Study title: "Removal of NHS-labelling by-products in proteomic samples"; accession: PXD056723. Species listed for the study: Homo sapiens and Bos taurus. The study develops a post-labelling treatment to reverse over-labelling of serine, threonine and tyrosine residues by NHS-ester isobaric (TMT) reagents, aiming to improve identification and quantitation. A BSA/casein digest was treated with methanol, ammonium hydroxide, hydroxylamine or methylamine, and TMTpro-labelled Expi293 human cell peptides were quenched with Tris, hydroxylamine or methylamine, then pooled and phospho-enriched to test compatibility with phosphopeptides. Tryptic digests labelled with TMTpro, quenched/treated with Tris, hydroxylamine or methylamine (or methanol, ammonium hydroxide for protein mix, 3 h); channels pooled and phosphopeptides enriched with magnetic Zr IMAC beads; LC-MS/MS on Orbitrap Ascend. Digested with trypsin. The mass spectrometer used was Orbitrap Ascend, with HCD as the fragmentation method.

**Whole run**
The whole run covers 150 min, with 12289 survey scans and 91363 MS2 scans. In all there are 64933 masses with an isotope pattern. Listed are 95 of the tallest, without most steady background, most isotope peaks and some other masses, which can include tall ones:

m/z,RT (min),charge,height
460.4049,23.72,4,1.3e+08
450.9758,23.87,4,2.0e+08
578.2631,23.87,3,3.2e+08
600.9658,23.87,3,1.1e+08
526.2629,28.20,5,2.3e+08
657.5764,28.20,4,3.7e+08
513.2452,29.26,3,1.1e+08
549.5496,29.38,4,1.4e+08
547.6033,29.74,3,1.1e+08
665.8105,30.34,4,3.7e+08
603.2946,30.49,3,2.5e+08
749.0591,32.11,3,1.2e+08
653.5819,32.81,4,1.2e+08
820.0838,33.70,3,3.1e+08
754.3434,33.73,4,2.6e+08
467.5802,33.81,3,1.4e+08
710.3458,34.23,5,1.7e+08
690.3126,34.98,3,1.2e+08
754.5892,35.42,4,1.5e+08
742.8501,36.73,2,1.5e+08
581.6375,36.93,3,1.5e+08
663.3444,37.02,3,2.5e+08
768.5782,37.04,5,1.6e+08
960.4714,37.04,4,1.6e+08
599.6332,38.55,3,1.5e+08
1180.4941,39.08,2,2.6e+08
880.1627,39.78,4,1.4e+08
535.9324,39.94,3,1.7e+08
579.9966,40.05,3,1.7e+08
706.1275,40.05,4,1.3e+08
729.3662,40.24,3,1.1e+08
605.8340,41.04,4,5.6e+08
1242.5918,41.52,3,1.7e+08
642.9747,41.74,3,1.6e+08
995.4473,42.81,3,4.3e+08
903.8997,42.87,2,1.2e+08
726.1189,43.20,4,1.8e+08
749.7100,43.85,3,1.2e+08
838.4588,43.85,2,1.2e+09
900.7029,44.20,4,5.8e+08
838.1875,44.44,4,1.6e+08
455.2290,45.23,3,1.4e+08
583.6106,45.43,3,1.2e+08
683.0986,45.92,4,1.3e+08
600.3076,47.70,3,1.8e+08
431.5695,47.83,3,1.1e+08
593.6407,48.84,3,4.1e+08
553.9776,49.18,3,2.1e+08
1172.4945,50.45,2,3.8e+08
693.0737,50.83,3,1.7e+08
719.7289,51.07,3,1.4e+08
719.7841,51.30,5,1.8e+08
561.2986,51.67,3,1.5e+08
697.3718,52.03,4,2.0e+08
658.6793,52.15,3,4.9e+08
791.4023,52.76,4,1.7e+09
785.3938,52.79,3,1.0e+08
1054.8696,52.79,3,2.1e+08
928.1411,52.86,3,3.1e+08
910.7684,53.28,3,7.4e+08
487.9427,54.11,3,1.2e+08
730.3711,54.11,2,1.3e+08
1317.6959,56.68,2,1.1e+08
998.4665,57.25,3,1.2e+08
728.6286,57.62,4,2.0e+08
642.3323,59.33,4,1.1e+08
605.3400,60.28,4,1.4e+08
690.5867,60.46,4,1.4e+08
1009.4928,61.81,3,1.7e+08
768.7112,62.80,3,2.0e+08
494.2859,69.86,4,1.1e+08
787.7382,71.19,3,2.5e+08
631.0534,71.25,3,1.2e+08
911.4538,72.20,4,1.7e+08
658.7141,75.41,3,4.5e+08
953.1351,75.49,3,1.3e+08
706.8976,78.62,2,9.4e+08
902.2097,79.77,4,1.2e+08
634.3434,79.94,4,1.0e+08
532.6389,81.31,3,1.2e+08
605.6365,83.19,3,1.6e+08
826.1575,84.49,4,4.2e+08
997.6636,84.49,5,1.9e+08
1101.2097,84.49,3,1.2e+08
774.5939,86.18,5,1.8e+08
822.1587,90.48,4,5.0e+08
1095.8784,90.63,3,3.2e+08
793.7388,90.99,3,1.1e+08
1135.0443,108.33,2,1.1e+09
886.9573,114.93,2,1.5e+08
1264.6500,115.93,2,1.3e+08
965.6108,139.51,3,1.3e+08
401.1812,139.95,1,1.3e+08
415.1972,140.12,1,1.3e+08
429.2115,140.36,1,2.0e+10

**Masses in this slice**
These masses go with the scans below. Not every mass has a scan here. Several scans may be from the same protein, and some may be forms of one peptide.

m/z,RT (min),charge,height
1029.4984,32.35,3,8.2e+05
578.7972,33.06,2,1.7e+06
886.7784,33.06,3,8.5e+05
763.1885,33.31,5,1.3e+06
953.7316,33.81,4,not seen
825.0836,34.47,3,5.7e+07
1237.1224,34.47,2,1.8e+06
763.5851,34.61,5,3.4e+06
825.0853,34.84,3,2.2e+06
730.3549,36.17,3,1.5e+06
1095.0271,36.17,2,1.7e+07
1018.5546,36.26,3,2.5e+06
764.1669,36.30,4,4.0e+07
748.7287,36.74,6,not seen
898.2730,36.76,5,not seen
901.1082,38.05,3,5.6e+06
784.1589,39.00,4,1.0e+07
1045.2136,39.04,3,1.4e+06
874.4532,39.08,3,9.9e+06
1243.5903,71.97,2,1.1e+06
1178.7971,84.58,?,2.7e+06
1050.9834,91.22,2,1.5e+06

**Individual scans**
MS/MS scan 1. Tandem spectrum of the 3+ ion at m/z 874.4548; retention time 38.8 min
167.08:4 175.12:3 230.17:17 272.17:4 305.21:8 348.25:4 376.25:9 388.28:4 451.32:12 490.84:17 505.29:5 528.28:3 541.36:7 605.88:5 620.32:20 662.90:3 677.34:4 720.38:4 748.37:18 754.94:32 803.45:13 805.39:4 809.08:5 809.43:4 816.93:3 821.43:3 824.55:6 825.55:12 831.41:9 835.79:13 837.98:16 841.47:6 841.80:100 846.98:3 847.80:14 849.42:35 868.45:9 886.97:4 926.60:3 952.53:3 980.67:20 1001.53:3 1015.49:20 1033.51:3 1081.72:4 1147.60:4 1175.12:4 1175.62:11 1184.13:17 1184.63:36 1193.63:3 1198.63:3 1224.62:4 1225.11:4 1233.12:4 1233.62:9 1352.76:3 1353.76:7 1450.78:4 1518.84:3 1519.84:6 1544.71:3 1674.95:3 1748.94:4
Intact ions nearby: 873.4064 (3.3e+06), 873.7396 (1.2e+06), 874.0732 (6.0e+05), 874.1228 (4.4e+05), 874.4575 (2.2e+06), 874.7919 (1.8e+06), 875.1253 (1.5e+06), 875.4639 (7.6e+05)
Labelled peaks: 451.32 [y1], 980.67 [y3], 490.84 [y3++], 1081.72 [y4], 541.36 [y4++], 605.88 [y5++], 662.90 [y6++], 754.94 [y8++], 886.97 [y10++], 1001.53 [y13++], 376.25 [b1], 505.29 [b2], 620.32 [b3], 677.34 [b4], 748.37 [b5], 849.42 [b6], 1674.95 [y10-H3PO4], 837.98 [y10-H3PO4++], 952.53 [y13-H3PO4++], 831.41 [b6-H2O], 1015.49 [b8-H3PO4], 348.25 [a1], 720.38 [a5], 821.43 [a6], 841.80 [parent-H3PO4+++], 868.45 [parent-H2O+++], 305.21 [tag ion]
Proposed sequence: (tmtpro)-AEDGATPS(ph)PSNETPK(tmtpro)K(tmtpro)
Match probability: 0.95
Other contenders: none close
Source protein: Myristoylated alanine-rich C-kinase substrate (MARCKS, P29966)

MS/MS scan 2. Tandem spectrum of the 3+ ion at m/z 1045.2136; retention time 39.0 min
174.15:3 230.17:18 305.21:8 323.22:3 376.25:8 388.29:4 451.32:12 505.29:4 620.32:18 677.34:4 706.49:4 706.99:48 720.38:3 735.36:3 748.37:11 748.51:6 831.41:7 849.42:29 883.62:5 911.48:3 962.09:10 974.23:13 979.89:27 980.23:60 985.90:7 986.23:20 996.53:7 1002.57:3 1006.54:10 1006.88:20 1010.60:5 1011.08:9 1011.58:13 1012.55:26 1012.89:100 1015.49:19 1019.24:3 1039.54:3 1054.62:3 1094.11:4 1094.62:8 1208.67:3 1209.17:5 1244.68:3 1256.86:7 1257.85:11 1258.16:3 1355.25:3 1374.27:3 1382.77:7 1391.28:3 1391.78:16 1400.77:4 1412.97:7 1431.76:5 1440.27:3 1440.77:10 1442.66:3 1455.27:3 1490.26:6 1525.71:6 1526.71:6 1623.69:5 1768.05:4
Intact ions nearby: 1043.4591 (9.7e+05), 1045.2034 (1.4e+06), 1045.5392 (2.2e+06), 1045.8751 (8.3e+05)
Relative to scan 1, the neutral mass is about 512.28 Da heavier. Shared peaks include scan 1's b1, b2, b3, b4, b5, b6 and y1. Shifted by that mass, divided by the ion's charge: that scan's y8++ to 1011.08 (y9++ here).
Labelled peaks: 451.32 [y1], 883.62 [y2], 1412.97 [y4], 706.99 [y4++], 1011.08 [y9++], 376.25 [b1], 505.29 [b2], 620.32 [b3], 677.34 [b4], 748.37 [b5], 849.42 [b6], 748.51 [y5-H3PO4++], 962.09 [y9-H3PO4++], 1094.11 [y11-H3PO4++], 1208.67 [y14-H3PO4++], 831.41 [b6-H2O], 1015.49 [b8-H3PO4], 1442.66 [b12-H3PO4], 1623.69 [b13-H3PO4], 720.38 [a5], 1012.55 [parent-H3PO4+++], 1039.54 [parent-NH3+++], 305.21 [tag ion], 1011.58 [y9++ iso1], 1094.62 [y11-H3PO4++ iso1], 1209.17 [y14-H3PO4++ iso1]
Proposed sequence: (tmtpro)-AEDGATPS(ph)PSNET(ph)PK(tmtpro)K(tmtpro)K(tmtpro)
Match probability: 0.98
Other contenders: none close
Source protein: Myristoylated alanine-rich C-kinase substrate (MARCKS, P29966)

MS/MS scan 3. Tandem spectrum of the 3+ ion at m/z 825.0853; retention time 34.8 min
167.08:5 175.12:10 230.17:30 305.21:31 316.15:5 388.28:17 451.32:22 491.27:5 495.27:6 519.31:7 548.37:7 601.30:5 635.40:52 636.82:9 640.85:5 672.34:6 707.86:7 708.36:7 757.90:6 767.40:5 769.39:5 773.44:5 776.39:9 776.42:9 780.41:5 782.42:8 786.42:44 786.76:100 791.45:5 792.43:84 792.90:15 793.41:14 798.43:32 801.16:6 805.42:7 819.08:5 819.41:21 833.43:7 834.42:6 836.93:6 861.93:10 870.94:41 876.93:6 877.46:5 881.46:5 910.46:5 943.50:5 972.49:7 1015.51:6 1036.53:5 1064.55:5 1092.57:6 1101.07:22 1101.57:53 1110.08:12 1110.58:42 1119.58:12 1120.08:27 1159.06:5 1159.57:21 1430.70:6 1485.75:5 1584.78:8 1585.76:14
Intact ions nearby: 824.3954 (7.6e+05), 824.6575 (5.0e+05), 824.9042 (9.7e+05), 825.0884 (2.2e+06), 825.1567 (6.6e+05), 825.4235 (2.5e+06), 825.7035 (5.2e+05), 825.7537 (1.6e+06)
Labelled peaks: 451.32 [y1], 635.40 [y3], 491.27 [b2], 833.43 [b6], 495.27 [b7++], 636.82 [b10++], 672.34 [b11++], 707.86 [b12++], 791.45 [y5-H3PO4], 876.93 [y14-NH3++], 972.49 [b7-NH3], 870.94 [b16-H3PO4++], 792.43 [parent-H3PO4+++], 819.08 [parent-H2O+++], 819.41 [parent-NH3+++], 305.21 [tag ion], 708.36 [b12++ iso1]
Proposed sequence: (tmtpro)-GEAAAERPGEAAVASS(ph)PSK(tmtpro)
Match probability: 0.90
Other contenders: (tmtpro)-GEAAAERPGEAAVAS(ph)SPSK(tmtpro) [0.05]
Source protein: Myristoylated alanine-rich C-kinase substrate (MARCKS, P29966)

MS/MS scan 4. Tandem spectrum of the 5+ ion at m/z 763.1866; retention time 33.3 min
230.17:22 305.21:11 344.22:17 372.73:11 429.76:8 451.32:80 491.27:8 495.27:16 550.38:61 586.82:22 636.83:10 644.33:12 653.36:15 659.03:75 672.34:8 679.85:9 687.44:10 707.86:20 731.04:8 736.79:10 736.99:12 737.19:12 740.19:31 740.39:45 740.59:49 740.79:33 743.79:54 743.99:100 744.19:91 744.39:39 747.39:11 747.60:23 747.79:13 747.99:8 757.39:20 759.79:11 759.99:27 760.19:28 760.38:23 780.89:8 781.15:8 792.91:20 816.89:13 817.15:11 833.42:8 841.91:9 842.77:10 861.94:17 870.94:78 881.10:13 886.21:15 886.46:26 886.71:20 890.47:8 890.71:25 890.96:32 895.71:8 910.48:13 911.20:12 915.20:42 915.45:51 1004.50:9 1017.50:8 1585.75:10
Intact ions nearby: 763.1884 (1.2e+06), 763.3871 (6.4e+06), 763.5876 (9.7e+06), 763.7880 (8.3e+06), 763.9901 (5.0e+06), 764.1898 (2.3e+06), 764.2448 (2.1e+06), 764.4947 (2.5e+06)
Against scan 3, this peptide measures about 1338.66 Da heavier. Shared peaks include scan 3's b2, b7++, b10++, b11++, b12++ and y1.
Labelled peaks: 451.32 [y1], 550.38 [y2], 687.44 [y3], 344.22 [y3++], 372.73 [y4++], 429.76 [y5++], 586.82 [y8++], 491.27 [b2], 495.27 [b7++], 636.83 [b10++], 672.34 [b11++], 707.86 [b12++], 757.39 [b13++], 792.91 [b14++], 842.77 [b20+++], 870.94 [b16-H3PO4++], 759.79 [parent-NH3^5], 305.21 [tag ion], 759.99 [parent-NH3^5 iso1], 760.19 [parent-NH3^5 iso2], 760.38 [parent-NH3^5 iso3]
Proposed sequence: (tmtpro)-GEAAAERPGEAAVASS(ph)PSK(tmtpro)ANGQENGHVK(tmtpro)
Match probability: 0.85
Other contenders: (tmtpro)-GEAAAERPGEAAVAS(ph)SPSK(tmtpro)ANGQENGHVK(tmtpro) [0.10]
Source protein: Myristoylated alanine-rich C-kinase substrate (MARCKS, P29966)

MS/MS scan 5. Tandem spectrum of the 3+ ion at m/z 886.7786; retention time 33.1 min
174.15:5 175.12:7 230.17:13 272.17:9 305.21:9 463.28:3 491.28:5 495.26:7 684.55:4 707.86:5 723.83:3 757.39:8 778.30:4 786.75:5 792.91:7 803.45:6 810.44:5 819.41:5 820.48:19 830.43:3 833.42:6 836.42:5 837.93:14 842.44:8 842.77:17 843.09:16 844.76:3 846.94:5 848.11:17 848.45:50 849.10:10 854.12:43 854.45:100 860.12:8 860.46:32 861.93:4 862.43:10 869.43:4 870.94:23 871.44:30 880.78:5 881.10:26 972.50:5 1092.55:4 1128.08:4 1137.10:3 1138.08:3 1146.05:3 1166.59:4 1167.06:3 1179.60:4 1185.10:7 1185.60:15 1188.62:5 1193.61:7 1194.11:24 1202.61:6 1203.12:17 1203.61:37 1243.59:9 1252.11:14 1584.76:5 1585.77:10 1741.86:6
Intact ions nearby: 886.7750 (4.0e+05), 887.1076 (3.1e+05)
Relative to scan 3, this peptide measures about 185.08 Da heavier. The peaks in common include that scan's b2, b6, b7++ and b12++. Shifted by that mass: that scan's y3 to 820.48 (y5 here).
Labelled peaks: 820.48 [y5], 491.28 [b2], 833.42 [b6], 495.26 [b7++], 707.86 [b12++], 757.39 [b13++], 792.91 [b14++], 836.42 [b15++], 803.45 [y5-NH3], 972.50 [b7-NH3], 870.94 [b16-H3PO4++], 463.28 [a2], 854.12 [parent-H3PO4+++], 880.78 [parent-H2O+++], 881.10 [parent-NH3+++], 305.21 [tag ion], 854.45 [parent-H3PO4+++ iso1], 871.44 [b16-H3PO4++ iso1]
Proposed sequence: (tmtpro)-GEAAAERPGEAAVASS(ph)PSK(tmtpro)AN
Match probability: 0.90
Other contenders: none close
Source protein: Myristoylated alanine-rich C-kinase substrate (MARCKS, P29966)

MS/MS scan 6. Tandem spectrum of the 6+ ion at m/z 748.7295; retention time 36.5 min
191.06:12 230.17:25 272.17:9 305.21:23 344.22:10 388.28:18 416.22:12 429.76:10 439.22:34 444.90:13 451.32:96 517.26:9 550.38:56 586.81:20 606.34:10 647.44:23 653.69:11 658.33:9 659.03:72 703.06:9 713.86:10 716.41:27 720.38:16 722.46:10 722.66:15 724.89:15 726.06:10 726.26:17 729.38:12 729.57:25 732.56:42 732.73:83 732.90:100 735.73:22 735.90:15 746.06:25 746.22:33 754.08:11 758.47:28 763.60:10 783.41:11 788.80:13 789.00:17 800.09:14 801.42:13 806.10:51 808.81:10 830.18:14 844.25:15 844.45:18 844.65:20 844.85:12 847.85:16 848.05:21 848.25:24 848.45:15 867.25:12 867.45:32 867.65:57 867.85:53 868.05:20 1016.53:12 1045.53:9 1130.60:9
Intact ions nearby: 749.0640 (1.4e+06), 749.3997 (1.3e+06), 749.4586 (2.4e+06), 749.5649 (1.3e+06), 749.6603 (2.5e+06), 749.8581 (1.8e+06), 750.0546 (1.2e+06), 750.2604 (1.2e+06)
Labelled peaks: 451.32 [y1], 550.38 [y2], 344.22 [y3++], 429.76 [y5++], 586.81 [y8++], 305.21 [tag ion]
Proposed sequence: (tmtpro)-T(ph)AAK(tmtpro)GEAAAERPGEAAVASSPSK(tmtpro)ANGQENGHVK(tmtpro)
Match probability: 0.40
Other contenders: (tmtpro)-TAAK(tmtpro)GEAAAERPGEAAVASS(ph)PSK(tmtpro)ANGQENGHVK(tmtpro) [0.10]; something unlisted [0.50]
Source protein: Myristoylated alanine-rich C-kinase substrate (MARCKS, P29966), if the peptide is right

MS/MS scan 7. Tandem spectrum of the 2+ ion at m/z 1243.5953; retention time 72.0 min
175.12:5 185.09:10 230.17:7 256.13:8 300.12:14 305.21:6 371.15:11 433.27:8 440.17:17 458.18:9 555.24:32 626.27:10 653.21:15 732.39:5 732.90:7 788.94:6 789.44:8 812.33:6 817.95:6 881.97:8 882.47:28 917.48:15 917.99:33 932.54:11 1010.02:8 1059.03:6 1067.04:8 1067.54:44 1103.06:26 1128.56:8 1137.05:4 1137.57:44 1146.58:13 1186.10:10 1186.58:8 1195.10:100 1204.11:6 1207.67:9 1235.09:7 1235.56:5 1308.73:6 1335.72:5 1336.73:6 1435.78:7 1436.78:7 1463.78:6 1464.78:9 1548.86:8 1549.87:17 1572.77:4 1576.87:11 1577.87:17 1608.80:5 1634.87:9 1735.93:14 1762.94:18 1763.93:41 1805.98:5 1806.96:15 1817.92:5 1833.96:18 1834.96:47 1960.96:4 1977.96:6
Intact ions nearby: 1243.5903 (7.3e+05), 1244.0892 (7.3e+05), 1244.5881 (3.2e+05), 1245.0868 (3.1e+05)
Labelled peaks: 653.21 [y6], 433.27 [b1], 932.54 [b5], 1207.67 [b7], 1335.72 [b8], 1463.78 [b9], 732.39 [b9++], 1576.87 [b10], 788.94 [b10++], 1762.94 [b12], 881.97 [b12++], 1833.96 [b13], 917.48 [b13++], 1067.04 [b16++], 185.09 [y2-H3PO4], 256.13 [y3-H3PO4], 371.15 [y4-H3PO4], 458.18 [y5-H3PO4], 555.24 [y6-H3PO4], 626.27 [y7-H3PO4], 812.33 [y9-H3PO4], 1435.78 [a9], 1548.86 [a10], 1805.98 [a13], 300.12 [int PSD], 305.21 [tag ion], 732.90 [b9++ iso1], 789.44 [b10++ iso1], 917.99 [b13++ iso1], 1336.73 [b8 iso1], 1436.78 [a9 iso1], 1464.78 [b9 iso1], 1577.87 [b10 iso1]
Proposed sequence: (tmtpro)-QTRLEFQQQLGEAPSDAS(ph)P
Match probability: 0.98
Other contenders: none close
Source protein: Bublin coiled-coil protein (BBLN, Q9BUW7)

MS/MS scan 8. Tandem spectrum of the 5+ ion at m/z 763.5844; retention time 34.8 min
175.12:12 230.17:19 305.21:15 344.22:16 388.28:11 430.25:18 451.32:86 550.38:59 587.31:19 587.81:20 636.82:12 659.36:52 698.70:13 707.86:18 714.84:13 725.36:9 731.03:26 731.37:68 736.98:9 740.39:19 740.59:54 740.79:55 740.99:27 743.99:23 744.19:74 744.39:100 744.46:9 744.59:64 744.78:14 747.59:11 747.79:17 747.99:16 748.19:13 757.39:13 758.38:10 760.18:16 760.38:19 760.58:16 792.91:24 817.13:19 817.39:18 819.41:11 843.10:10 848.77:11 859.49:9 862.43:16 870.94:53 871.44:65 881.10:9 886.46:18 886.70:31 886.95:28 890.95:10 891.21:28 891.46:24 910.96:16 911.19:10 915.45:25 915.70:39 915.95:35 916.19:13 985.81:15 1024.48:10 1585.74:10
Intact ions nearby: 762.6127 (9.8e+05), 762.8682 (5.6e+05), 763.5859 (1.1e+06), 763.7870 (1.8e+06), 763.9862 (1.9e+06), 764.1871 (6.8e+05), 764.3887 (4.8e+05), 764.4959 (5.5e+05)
Labelled peaks: 451.32 [y1], 550.38 [y2], 344.22 [y3++], 744.46 [y4], 859.49 [y5], 430.25 [y5++], 587.31 [y8++], 636.82 [b10++], 707.86 [b12++], 757.39 [b13++], 792.91 [b14++], 870.94 [b16-H3PO4++], 305.21 [tag ion], 587.81 [y8++ iso1], 871.44 [b16-H3PO4++ iso1]
Proposed sequence: (tmtpro)-GEAAAERPGEAAVAS(ph)SPSK(tmtpro)ANGQEN(deam)GHVK(tmtpro) selected as M+1
Match probability: 0.90
Other contenders: none close
Source protein: Myristoylated alanine-rich C-kinase substrate (MARCKS, P29966)

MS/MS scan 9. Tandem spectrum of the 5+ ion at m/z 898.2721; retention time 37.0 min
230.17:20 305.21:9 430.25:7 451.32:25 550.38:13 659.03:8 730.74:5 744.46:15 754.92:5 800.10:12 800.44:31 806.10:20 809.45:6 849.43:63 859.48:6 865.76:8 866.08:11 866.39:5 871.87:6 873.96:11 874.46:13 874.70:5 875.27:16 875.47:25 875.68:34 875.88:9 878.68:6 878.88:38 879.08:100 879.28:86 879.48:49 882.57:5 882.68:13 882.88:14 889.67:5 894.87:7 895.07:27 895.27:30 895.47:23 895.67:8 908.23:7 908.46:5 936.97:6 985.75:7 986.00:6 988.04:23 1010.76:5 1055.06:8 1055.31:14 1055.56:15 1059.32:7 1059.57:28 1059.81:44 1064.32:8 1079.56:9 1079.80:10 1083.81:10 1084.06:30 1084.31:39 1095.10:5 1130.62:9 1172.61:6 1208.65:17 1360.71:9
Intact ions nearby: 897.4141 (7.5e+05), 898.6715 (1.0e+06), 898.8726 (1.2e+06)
Against scan 4, this peptide measures about 675.43 Da heavier. The peaks in common include scan 4's y1 and y2. Shifted by that mass, divided by the ion's charge: scan 4's b13++ to 1095.10 (b17++ here), b14++ to 1130.62 (b18++ here).
Labelled peaks: 451.32 [y1], 550.38 [y2], 744.46 [y4], 1172.61 [y8], 754.92 [b10++], 1095.10 [b17++], 1130.62 [b18++], 1208.65 [b20-H3PO4++], 878.68 [parent-H3PO4^5], 894.87 [parent-NH3^5], 305.21 [tag ion], 895.07 [parent-NH3^5 iso1], 895.27 [parent-NH3^5 iso2], 895.47 [parent-NH3^5 iso3]
Proposed sequence: (tmtpro)-TAAK(tmtpro)GEAAAERPGEAAVASS(ph)PSK(tmtpro)ANGQENGHVK(tmtpro)
Match probability: 0.75
Other contenders: (tmtpro)-TAAK(tmtpro)GEAAAERPGEAAVAS(ph)SPSK(tmtpro)ANGQENGHVK(tmtpro) [0.10]; something unlisted [0.15]
Source protein: Myristoylated alanine-rich C-kinase substrate (MARCKS, P29966)

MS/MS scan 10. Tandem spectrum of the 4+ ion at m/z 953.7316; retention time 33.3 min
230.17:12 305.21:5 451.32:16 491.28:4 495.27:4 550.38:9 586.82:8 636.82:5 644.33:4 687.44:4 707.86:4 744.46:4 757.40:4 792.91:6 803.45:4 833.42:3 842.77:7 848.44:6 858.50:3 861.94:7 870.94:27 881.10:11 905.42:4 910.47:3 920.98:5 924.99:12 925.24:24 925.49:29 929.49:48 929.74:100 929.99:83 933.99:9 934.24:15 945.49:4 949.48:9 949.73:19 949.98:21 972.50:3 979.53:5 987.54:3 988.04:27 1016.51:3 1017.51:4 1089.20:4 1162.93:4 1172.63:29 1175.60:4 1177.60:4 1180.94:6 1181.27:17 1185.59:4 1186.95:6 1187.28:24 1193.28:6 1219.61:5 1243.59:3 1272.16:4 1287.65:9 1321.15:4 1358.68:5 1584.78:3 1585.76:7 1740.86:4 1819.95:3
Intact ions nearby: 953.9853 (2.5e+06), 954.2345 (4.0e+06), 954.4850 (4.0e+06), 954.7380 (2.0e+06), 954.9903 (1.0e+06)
Same neutral mass as scan 4, in a different charge state and at about the same time. Shared peaks include that scan's b12++, b13++, b14++, b20+++, y1, y2, y3 and y8++.
Labelled peaks: 451.32 [y1], 550.38 [y2], 687.44 [y3], 744.46 [y4], 858.50 [y5], 987.54 [y6], 1172.63 [y8], 586.82 [y8++], 491.28 [b2], 833.42 [b6], 495.27 [b7++], 636.82 [b10++], 707.86 [b12++], 757.40 [b13++], 792.91 [b14++], 842.77 [b20+++], 972.50 [b7-NH3], 1740.86 [b16-H3PO4], 870.94 [b16-H3PO4++], 1219.61 [b19-NH3++], 949.48 [parent-NH3++++], 305.21 [tag ion], 949.73 [parent-NH3++++ iso1], 949.98 [parent-NH3++++ iso2]
Proposed sequence: (tmtpro)-GEAAAERPGEAAVASS(ph)PSK(tmtpro)ANGQENGHVK(tmtpro)
Match probability: 0.90
Other contenders: (tmtpro)-GEAAAERPGEAAVAS(ph)SPSK(tmtpro)ANGQENGHVK(tmtpro) [0.10]
Source protein: Myristoylated alanine-rich C-kinase substrate (MARCKS, P29966)

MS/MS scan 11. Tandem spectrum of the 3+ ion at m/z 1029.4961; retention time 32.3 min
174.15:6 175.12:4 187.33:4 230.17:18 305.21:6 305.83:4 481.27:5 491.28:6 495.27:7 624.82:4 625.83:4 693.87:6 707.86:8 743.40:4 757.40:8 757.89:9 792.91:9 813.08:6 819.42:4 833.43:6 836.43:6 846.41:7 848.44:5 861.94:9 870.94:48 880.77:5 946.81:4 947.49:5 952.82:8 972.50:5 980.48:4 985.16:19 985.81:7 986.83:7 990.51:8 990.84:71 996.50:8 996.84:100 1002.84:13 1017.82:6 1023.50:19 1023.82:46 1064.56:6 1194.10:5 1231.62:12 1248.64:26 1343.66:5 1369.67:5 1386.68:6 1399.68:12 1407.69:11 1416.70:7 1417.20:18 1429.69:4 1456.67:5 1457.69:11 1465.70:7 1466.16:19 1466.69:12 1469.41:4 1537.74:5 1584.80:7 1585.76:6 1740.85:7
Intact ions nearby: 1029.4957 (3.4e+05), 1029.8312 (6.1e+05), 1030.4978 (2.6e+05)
Compared with scan 5, this peptide measures about 428.15 Da heavier. Recurring here: that scan's b2, b6, b7++, b12++, b13++, b14++ and b15++. Moved by the same mass: that scan's y5 to 1248.64 (y9 here).
Labelled peaks: 1064.56 [y7], 1248.64 [y9], 624.82 [y9++], 491.28 [b2], 833.43 [b6], 495.27 [b7++], 1343.66 [b11], 707.86 [b12++], 757.40 [b13++], 1584.80 [b14], 792.91 [b14++], 836.43 [b15++], 1231.62 [y9-NH3], 972.50 [b7-NH3], 870.94 [b16-H3PO4++], 996.84 [parent-H3PO4+++], 1023.50 [parent-H2O+++], 1023.82 [parent-NH3+++], 305.21 [tag ion]
Proposed sequence: (tmtpro)-GEAAAERPGEAAVASS(ph)PSK(tmtpro)ANGQEN
Match probability: 0.90
Other contenders: none close
Source protein: Myristoylated alanine-rich C-kinase substrate (MARCKS, P29966)

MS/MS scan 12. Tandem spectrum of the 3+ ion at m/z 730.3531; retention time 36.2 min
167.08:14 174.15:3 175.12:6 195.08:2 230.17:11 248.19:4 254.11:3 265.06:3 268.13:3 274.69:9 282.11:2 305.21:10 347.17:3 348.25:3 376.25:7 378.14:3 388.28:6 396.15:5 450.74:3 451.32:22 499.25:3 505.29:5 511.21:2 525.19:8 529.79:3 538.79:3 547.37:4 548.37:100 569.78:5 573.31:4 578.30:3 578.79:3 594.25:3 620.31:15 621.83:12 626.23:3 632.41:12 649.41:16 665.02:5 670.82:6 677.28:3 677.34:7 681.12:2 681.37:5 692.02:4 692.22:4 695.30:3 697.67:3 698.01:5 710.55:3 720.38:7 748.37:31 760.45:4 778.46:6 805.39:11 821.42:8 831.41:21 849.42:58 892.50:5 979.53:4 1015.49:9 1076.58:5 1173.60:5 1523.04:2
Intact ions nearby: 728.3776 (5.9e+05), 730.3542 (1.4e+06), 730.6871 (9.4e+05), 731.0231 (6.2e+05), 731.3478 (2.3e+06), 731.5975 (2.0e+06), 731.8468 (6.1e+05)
Compared with scan 1, the neutral mass is about 432.31 Da lighter. The peaks in common include that scan's b1, b2, b3, b4, b5, b6 and y1. Moved by the same mass, divided by the ion's charge: scan 1's y3 to 548.37 (y2 here), y3++ to 274.69 (y2++ here), y4 to 649.41 (y3 here), y8++ to 538.79 (y7++ here), y10++ to 670.82 (y9++ here).
Labelled peaks: 451.32 [y1], 548.37 [y2], 274.69 [y2++], 649.41 [y3], 778.46 [y4], 892.50 [y5], 979.53 [y6], 1076.58 [y7], 538.79 [y7++], 670.82 [y9++], 376.25 [b1], 505.29 [b2], 620.31 [b3], 677.34 [b4], 748.37 [b5], 849.42 [b6], 760.45 [y4-H2O], 529.79 [y7-H2O++], 573.31 [y8-H3PO4++], 621.83 [y9-H3PO4++], 831.41 [b6-H2O], 1015.49 [b8-H3PO4], 348.25 [a1], 720.38 [a5], 265.06 [int PS(ph)], 692.22 [int PS(ph)PSNE], 305.21 [tag ion]
Proposed sequence: (tmtpro)-AEDGATPS(ph)PSNETPK(tmtpro)
Match probability: 0.99
Other contenders: none close
Source protein: Myristoylated alanine-rich C-kinase substrate (MARCKS, P29966)

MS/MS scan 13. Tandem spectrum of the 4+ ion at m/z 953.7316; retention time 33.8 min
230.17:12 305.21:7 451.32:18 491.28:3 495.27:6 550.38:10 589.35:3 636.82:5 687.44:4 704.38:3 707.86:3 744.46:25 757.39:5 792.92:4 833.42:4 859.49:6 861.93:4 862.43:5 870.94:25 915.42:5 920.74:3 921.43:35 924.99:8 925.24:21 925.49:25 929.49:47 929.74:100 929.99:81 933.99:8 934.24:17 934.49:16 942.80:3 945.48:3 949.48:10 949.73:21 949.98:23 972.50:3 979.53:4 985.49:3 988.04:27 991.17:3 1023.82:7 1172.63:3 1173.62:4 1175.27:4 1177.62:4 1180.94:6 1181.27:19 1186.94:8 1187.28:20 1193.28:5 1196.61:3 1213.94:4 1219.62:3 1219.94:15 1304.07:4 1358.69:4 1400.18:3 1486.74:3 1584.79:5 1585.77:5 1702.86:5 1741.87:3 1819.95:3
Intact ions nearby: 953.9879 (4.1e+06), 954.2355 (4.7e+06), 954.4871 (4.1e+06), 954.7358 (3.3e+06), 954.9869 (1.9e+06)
The same precursor as scan 10 and at about the same time. The peaks in common include that scan's b12++, b13++, b14++, y1, y2, y3, y4 and y8.
Labelled peaks: 451.32 [y1], 550.38 [y2], 687.44 [y3], 744.46 [y4], 1172.63 [y8], 491.28 [b2], 704.38 [b5], 833.42 [b6], 495.27 [b7++], 636.82 [b10++], 707.86 [b12++], 757.39 [b13++], 792.92 [b14++], 972.50 [b7-NH3], 870.94 [b16-H3PO4++], 1219.62 [b19-NH3++], 949.48 [parent-NH3++++], 305.21 [tag ion], 949.73 [parent-NH3++++ iso1], 949.98 [parent-NH3++++ iso2]
Proposed sequence: (tmtpro)-GEAAAERPGEAAVASS(ph)PSK(tmtpro)ANGQENGHVK(tmtpro)
Match probability: 0.85
Other contenders: (tmtpro)-GEAAAERPGEAAVAS(ph)SPSK(tmtpro)ANGQENGHVK(tmtpro) [0.10]
Source protein: Myristoylated alanine-rich C-kinase substrate (MARCKS, P29966)

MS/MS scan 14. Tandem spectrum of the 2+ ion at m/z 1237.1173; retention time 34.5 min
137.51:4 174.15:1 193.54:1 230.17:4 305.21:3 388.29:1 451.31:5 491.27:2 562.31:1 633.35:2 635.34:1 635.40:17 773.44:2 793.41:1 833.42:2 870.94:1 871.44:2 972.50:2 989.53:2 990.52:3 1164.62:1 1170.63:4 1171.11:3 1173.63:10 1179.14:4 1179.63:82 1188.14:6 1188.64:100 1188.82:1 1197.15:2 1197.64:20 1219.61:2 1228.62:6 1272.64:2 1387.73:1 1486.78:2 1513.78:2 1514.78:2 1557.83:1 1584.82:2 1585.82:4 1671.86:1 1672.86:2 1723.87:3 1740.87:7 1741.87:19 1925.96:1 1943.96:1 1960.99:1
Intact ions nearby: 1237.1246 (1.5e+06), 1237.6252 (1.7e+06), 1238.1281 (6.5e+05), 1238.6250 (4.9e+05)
The same neutral mass as scan 3, in a different charge state and at about the same time. Shared peaks include that scan's b2, b6, y1 and y3.
Labelled peaks: 451.31 [y1], 635.40 [y3], 491.27 [b2], 562.31 [b3], 633.35 [b4], 833.42 [b6], 989.53 [b7], 1272.64 [b10], 1513.78 [b13], 1584.82 [b14], 972.50 [b7-NH3], 1740.87 [b16-H3PO4], 870.94 [b16-H3PO4++], 1188.14 [parent-H3PO4++], 1228.62 [parent-NH3++], 305.21 [tag ion], 871.44 [b16-H3PO4++ iso1], 990.52 [b7 iso1], 1514.78 [b13 iso1]
Proposed sequence: (tmtpro)-GEAAAERPGEAAVASS(ph)PSK(tmtpro)
Match probability: 0.95
Other contenders: none close
Source protein: Myristoylated alanine-rich C-kinase substrate (MARCKS, P29966)

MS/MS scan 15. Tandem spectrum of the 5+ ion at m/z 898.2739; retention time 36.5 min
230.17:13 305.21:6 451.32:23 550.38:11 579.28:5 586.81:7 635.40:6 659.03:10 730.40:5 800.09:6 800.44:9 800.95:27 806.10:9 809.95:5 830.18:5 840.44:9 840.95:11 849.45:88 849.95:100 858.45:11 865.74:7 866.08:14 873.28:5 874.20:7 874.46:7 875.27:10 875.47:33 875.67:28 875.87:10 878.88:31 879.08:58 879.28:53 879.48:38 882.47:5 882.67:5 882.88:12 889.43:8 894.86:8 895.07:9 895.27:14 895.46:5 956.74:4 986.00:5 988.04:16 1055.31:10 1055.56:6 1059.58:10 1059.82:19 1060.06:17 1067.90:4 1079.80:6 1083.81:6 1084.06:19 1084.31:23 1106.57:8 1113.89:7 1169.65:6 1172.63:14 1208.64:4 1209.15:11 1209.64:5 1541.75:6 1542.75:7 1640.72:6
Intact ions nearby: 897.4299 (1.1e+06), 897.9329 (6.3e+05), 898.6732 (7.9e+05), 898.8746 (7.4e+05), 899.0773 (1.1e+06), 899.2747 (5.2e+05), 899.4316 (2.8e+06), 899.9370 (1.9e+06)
Labelled peaks: 451.32 [y1], 550.38 [y2], 1172.63 [y8], 586.81 [y8++], 1067.90 [b24+++], 1208.64 [b20-H3PO4++], 894.86 [parent-NH3^5], 305.21 [tag ion], 1209.15 [b20-H3PO4++ iso1]
Proposed sequence: (tmtpro)-T(ph)AAK(tmtpro)GEAAAERPGEAAVASSPSK(tmtpro)ANGQENGHVK(tmtpro)
Match probability: 0.30
Other contenders: (tmtpro)-TAAK(tmtpro)GEAAAERPGEAAVASS(ph)PSK(tmtpro)ANGQENGHVK(tmtpro) [0.20]; (tmtpro)-TAAK(tmtpro)GEAAAERPGEAAVAS(ph)SPSK(tmtpro)ANGQENGHVK(tmtpro) [0.05]; something unlisted [0.45]
Source protein: Myristoylated alanine-rich C-kinase substrate (MARCKS, P29966), if the peptide is right

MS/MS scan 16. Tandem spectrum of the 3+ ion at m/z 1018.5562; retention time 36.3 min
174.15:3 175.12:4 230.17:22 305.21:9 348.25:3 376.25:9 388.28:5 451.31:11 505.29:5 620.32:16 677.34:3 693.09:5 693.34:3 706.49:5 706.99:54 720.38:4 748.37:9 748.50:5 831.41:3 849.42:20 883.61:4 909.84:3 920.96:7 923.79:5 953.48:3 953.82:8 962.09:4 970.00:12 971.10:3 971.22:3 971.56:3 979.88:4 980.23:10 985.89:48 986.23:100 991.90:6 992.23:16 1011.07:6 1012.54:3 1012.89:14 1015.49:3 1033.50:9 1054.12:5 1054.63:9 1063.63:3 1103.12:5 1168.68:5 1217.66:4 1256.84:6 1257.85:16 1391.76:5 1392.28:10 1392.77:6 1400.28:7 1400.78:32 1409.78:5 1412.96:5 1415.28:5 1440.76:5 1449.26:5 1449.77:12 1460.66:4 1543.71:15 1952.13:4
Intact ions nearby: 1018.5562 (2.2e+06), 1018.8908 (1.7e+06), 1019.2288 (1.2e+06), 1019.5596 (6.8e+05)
Against scan 2, the neutral mass is about 79.97 Da lighter. The peaks in common include that scan's b4, b5, b6, y1, y2, y4, y4++ and y9++.
Labelled peaks: 451.31 [y1], 883.61 [y2], 1412.96 [y4], 706.99 [y4++], 1011.07 [y9++], 1103.12 [y11++], 1217.66 [y14++], 376.25 [b1], 505.29 [b2], 620.32 [b3], 677.34 [b4], 748.37 [b5], 849.42 [b6], 1033.50 [b8], 1460.66 [b12], 748.50 [y5-H3PO4++], 962.09 [y9-H3PO4++], 1054.12 [y11-H3PO4++], 1168.68 [y14-H3PO4++], 831.41 [b6-H2O], 1015.49 [b8-H2O], 1543.71 [b13-H3PO4], 348.25 [a1], 720.38 [a5], 985.89 [parent-H3PO4+++], 1012.54 [parent-H2O+++], 1012.89 [parent-NH3+++], 305.21 [tag ion], 986.23 [parent-H3PO4+++ iso1], 1054.63 [y11-H3PO4++ iso1]
Proposed sequence: (tmtpro)-AEDGATPSPSNET(ph)PK(tmtpro)K(tmtpro)K(tmtpro)
Match probability: 0.98
Other contenders: none close
Source protein: Myristoylated alanine-rich C-kinase substrate (MARCKS, P29966)

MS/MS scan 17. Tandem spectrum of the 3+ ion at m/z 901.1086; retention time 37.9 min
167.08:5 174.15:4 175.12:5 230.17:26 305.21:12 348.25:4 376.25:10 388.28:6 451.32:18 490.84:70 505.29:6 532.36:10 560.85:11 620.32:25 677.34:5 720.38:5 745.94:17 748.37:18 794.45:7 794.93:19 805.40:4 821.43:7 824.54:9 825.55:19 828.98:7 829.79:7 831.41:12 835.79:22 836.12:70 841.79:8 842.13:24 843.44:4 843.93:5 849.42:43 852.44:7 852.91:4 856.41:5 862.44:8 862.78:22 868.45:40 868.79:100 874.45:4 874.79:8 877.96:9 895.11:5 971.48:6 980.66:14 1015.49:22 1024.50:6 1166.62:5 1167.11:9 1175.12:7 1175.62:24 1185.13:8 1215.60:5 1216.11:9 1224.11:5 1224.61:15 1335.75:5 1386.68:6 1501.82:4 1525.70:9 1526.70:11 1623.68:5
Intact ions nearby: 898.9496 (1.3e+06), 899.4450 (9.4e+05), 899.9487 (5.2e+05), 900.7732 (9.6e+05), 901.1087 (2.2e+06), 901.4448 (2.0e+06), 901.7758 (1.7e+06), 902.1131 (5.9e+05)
Relative to scan 1, the neutral mass is about 79.96 Da heavier. Recurring here: scan 1's b2, b3, b4, b5, b6, y1, y3 and y3++. Shifted by that mass, divided by the ion's charge: scan 1's y8++ to 794.93.
Labelled peaks: 451.32 [y1], 980.66 [y3], 490.84 [y3++], 794.93 [y8++], 376.25 [b1], 505.29 [b2], 620.32 [b3], 677.34 [b4], 748.37 [b5], 849.42 [b6], 532.36 [y4-H3PO4++], 745.94 [y8-H3PO4++], 877.96 [y10-H3PO4++], 831.41 [b6-H2O], 1015.49 [b8-H3PO4], 1623.68 [b13-H3PO4], 348.25 [a1], 720.38 [a5], 868.45 [parent-H3PO4+++], 895.11 [parent-H2O+++], 305.21 [tag ion], 868.79 [parent-H3PO4+++ iso1]
Proposed sequence: (tmtpro)-AEDGATPS(ph)PSNET(ph)PK(tmtpro)K(tmtpro)
Match probability: 0.95
Other contenders: none close
Source protein: Myristoylated alanine-rich C-kinase substrate (MARCKS, P29966)

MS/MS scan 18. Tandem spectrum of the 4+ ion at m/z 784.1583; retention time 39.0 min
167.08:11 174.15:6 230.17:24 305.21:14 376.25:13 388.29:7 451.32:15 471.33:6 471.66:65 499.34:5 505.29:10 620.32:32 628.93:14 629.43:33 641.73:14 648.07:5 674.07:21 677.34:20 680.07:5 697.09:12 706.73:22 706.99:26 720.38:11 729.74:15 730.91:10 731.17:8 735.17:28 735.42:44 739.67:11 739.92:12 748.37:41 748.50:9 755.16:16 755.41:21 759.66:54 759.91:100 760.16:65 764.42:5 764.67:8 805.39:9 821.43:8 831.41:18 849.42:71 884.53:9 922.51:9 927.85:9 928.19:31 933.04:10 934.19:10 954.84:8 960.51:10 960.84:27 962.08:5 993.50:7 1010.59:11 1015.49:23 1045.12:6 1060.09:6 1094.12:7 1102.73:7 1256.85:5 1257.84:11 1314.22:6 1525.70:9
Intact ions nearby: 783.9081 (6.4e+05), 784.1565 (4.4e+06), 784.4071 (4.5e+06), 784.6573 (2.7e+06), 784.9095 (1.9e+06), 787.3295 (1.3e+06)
Same neutral mass as scan 2, in a different charge state and at about the same time. The peaks in common include that scan's b1, b2, b3, b4, b5, b6, y1 and y4++.
Labelled peaks: 451.32 [y1], 706.99 [y4++], 471.66 [y4+++], 376.25 [b1], 505.29 [b2], 620.32 [b3], 677.34 [b4], 748.37 [b5], 849.42 [b6], 748.50 [y5-H3PO4++], 962.08 [y9-H3PO4++], 1094.12 [y11-H3PO4++], 831.41 [b6-H2O], 1015.49 [b8-H3PO4], 720.38 [a5], 821.43 [a6], 759.66 [parent-H3PO4++++], 305.21 [tag ion], 759.91 [parent-H3PO4++++ iso1], 760.16 [parent-H3PO4++++ iso2]
Proposed sequence: (tmtpro)-AEDGATPS(ph)PSNET(ph)PK(tmtpro)K(tmtpro)K(tmtpro)
Match probability: 0.85
Other contenders: (tmtpro)-AEDGATPS(ph)PS(ph)NETPK(tmtpro)K(tmtpro)K(tmtpro) [0.05]; (tmtpro)-AEDGATPSPS(ph)NET(ph)PK(tmtpro)K(tmtpro)K(tmtpro) [0.05]
Source protein: Myristoylated alanine-rich C-kinase substrate (MARCKS, P29966)

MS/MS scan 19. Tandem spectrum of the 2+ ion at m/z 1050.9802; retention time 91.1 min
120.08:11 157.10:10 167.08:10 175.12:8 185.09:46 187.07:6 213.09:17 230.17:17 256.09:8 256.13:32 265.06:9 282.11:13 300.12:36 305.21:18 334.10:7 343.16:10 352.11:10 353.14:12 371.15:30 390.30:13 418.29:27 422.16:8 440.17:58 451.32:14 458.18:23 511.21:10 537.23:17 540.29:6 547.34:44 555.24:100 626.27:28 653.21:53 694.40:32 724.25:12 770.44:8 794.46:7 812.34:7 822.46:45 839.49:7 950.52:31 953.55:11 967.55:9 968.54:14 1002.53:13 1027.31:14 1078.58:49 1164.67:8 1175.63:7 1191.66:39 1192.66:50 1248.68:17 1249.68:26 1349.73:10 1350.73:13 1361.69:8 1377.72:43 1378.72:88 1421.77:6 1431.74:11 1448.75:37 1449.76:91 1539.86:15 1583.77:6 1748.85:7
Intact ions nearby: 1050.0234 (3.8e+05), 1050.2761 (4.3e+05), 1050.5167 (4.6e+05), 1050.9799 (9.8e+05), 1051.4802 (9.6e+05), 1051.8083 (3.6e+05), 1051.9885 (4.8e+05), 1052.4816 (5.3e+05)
Against scan 7, this peptide measures about 385.23 Da lighter. The peaks in common include scan 7's y6. Moved by the same mass: scan 7's b10 to 1191.66 (b7 here), b12 to 1377.72 (b9 here), b13 to 1448.75 (b10 here).
Labelled peaks: 653.21 [y6], 724.25 [y7], 418.29 [b1], 547.34 [b2], 694.40 [b3], 822.46 [b4], 950.52 [b5], 1078.58 [b6], 1191.66 [b7], 1248.68 [b8], 1377.72 [b9], 1448.75 [b10], 185.09 [y2-H3PO4], 265.06 [y2-H2O], 256.13 [y3-H3PO4], 371.15 [y4-H3PO4], 458.18 [y5-H3PO4], 555.24 [y6-H3PO4], 626.27 [y7-H3PO4], 812.34 [y9-H3PO4], 1431.74 [b10-NH3], 390.30 [a1], 794.46 [a4], 1349.73 [a9], 187.07 [int GE], 282.11 [int PSD-H2O], 300.12 [int PSD], 120.08 [immonium F], 305.21 [tag ion], 1192.66 [b7 iso1], 1249.68 [b8 iso1], 1350.73 [a9 iso1]
Proposed sequence: (tmtpro)-LEFQQQLGEAPSDAS(ph)P
Match probability: 0.99
Other contenders: none close
Source protein: Bublin coiled-coil protein (BBLN, Q9BUW7)

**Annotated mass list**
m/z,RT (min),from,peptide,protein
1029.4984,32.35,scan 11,(tmtpro)-GEAAAERPGEAAVASS(ph)PSK(tmtpro)ANGQEN,MARCKS
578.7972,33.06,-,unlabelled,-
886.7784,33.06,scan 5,(tmtpro)-GEAAAERPGEAAVASS(ph)PSK(tmtpro)AN,MARCKS
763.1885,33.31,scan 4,(tmtpro)-GEAAAERPGEAAVASS(ph)PSK(tmtpro)ANGQENGHVK(tmtpro) (site uncertain),MARCKS
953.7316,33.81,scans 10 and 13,(tmtpro)-GEAAAERPGEAAVASS(ph)PSK(tmtpro)ANGQENGHVK(tmtpro) (site uncertain),MARCKS
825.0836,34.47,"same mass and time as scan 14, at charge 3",(tmtpro)-GEAAAERPGEAAVASS(ph)PSK(tmtpro),MARCKS
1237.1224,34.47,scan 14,(tmtpro)-GEAAAERPGEAAVASS(ph)PSK(tmtpro),MARCKS
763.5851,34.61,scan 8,(tmtpro)-GEAAAERPGEAAVAS(ph)SPSK(tmtpro)ANGQEN(deam)GHVK(tmtpro) selected as M+1,MARCKS
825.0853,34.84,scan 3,(tmtpro)-GEAAAERPGEAAVASS(ph)PSK(tmtpro) (site uncertain),MARCKS
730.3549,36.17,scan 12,(tmtpro)-AEDGATPS(ph)PSNETPK(tmtpro),MARCKS
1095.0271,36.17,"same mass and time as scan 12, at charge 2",(tmtpro)-AEDGATPS(ph)PSNETPK(tmtpro),MARCKS
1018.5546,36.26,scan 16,(tmtpro)-AEDGATPSPSNET(ph)PK(tmtpro)K(tmtpro)K(tmtpro),MARCKS
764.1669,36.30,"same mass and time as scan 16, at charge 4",(tmtpro)-AEDGATPSPSNET(ph)PK(tmtpro)K(tmtpro)K(tmtpro),MARCKS
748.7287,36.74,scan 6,(tmtpro)-T(ph)AAK(tmtpro)GEAAAERPGEAAVASSPSK(tmtpro)ANGQENGHVK(tmtpro) (only a guess),"MARCKS, if the peptide is right"
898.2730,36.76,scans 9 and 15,(tmtpro)-TAAK(tmtpro)GEAAAERPGEAAVASS(ph)PSK(tmtpro)ANGQENGHVK(tmtpro) (site uncertain),MARCKS
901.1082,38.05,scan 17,(tmtpro)-AEDGATPS(ph)PSNET(ph)PK(tmtpro)K(tmtpro),MARCKS
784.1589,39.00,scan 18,(tmtpro)-AEDGATPS(ph)PSNET(ph)PK(tmtpro)K(tmtpro)K(tmtpro) (site uncertain),MARCKS
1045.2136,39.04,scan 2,(tmtpro)-AEDGATPS(ph)PSNET(ph)PK(tmtpro)K(tmtpro)K(tmtpro),MARCKS
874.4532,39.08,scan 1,(tmtpro)-AEDGATPS(ph)PSNETPK(tmtpro)K(tmtpro),MARCKS
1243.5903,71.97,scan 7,(tmtpro)-QTRLEFQQQLGEAPSDAS(ph)P,BBLN
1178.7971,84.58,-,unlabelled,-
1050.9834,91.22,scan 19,(tmtpro)-LEFQQQLGEAPSDAS(ph)P,BBLN

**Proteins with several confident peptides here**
- Scans 1, 2, 3, 4, 5, 8, 9, 10, 11, 12, 13, 14, 16, 17 and 18: 8 peptides of Myristoylated alanine-rich C-kinase substrate (MARCKS, P29966). These scans cover residues 8-40 and 138-154 of its 332 residues. Scans 6 and 15 may belong here too.
- Scans 7 and 19: 2 peptides of Bublin coiled-coil protein (BBLN, Q9BUW7). These scans cover residues 65-83 of its 83 residues.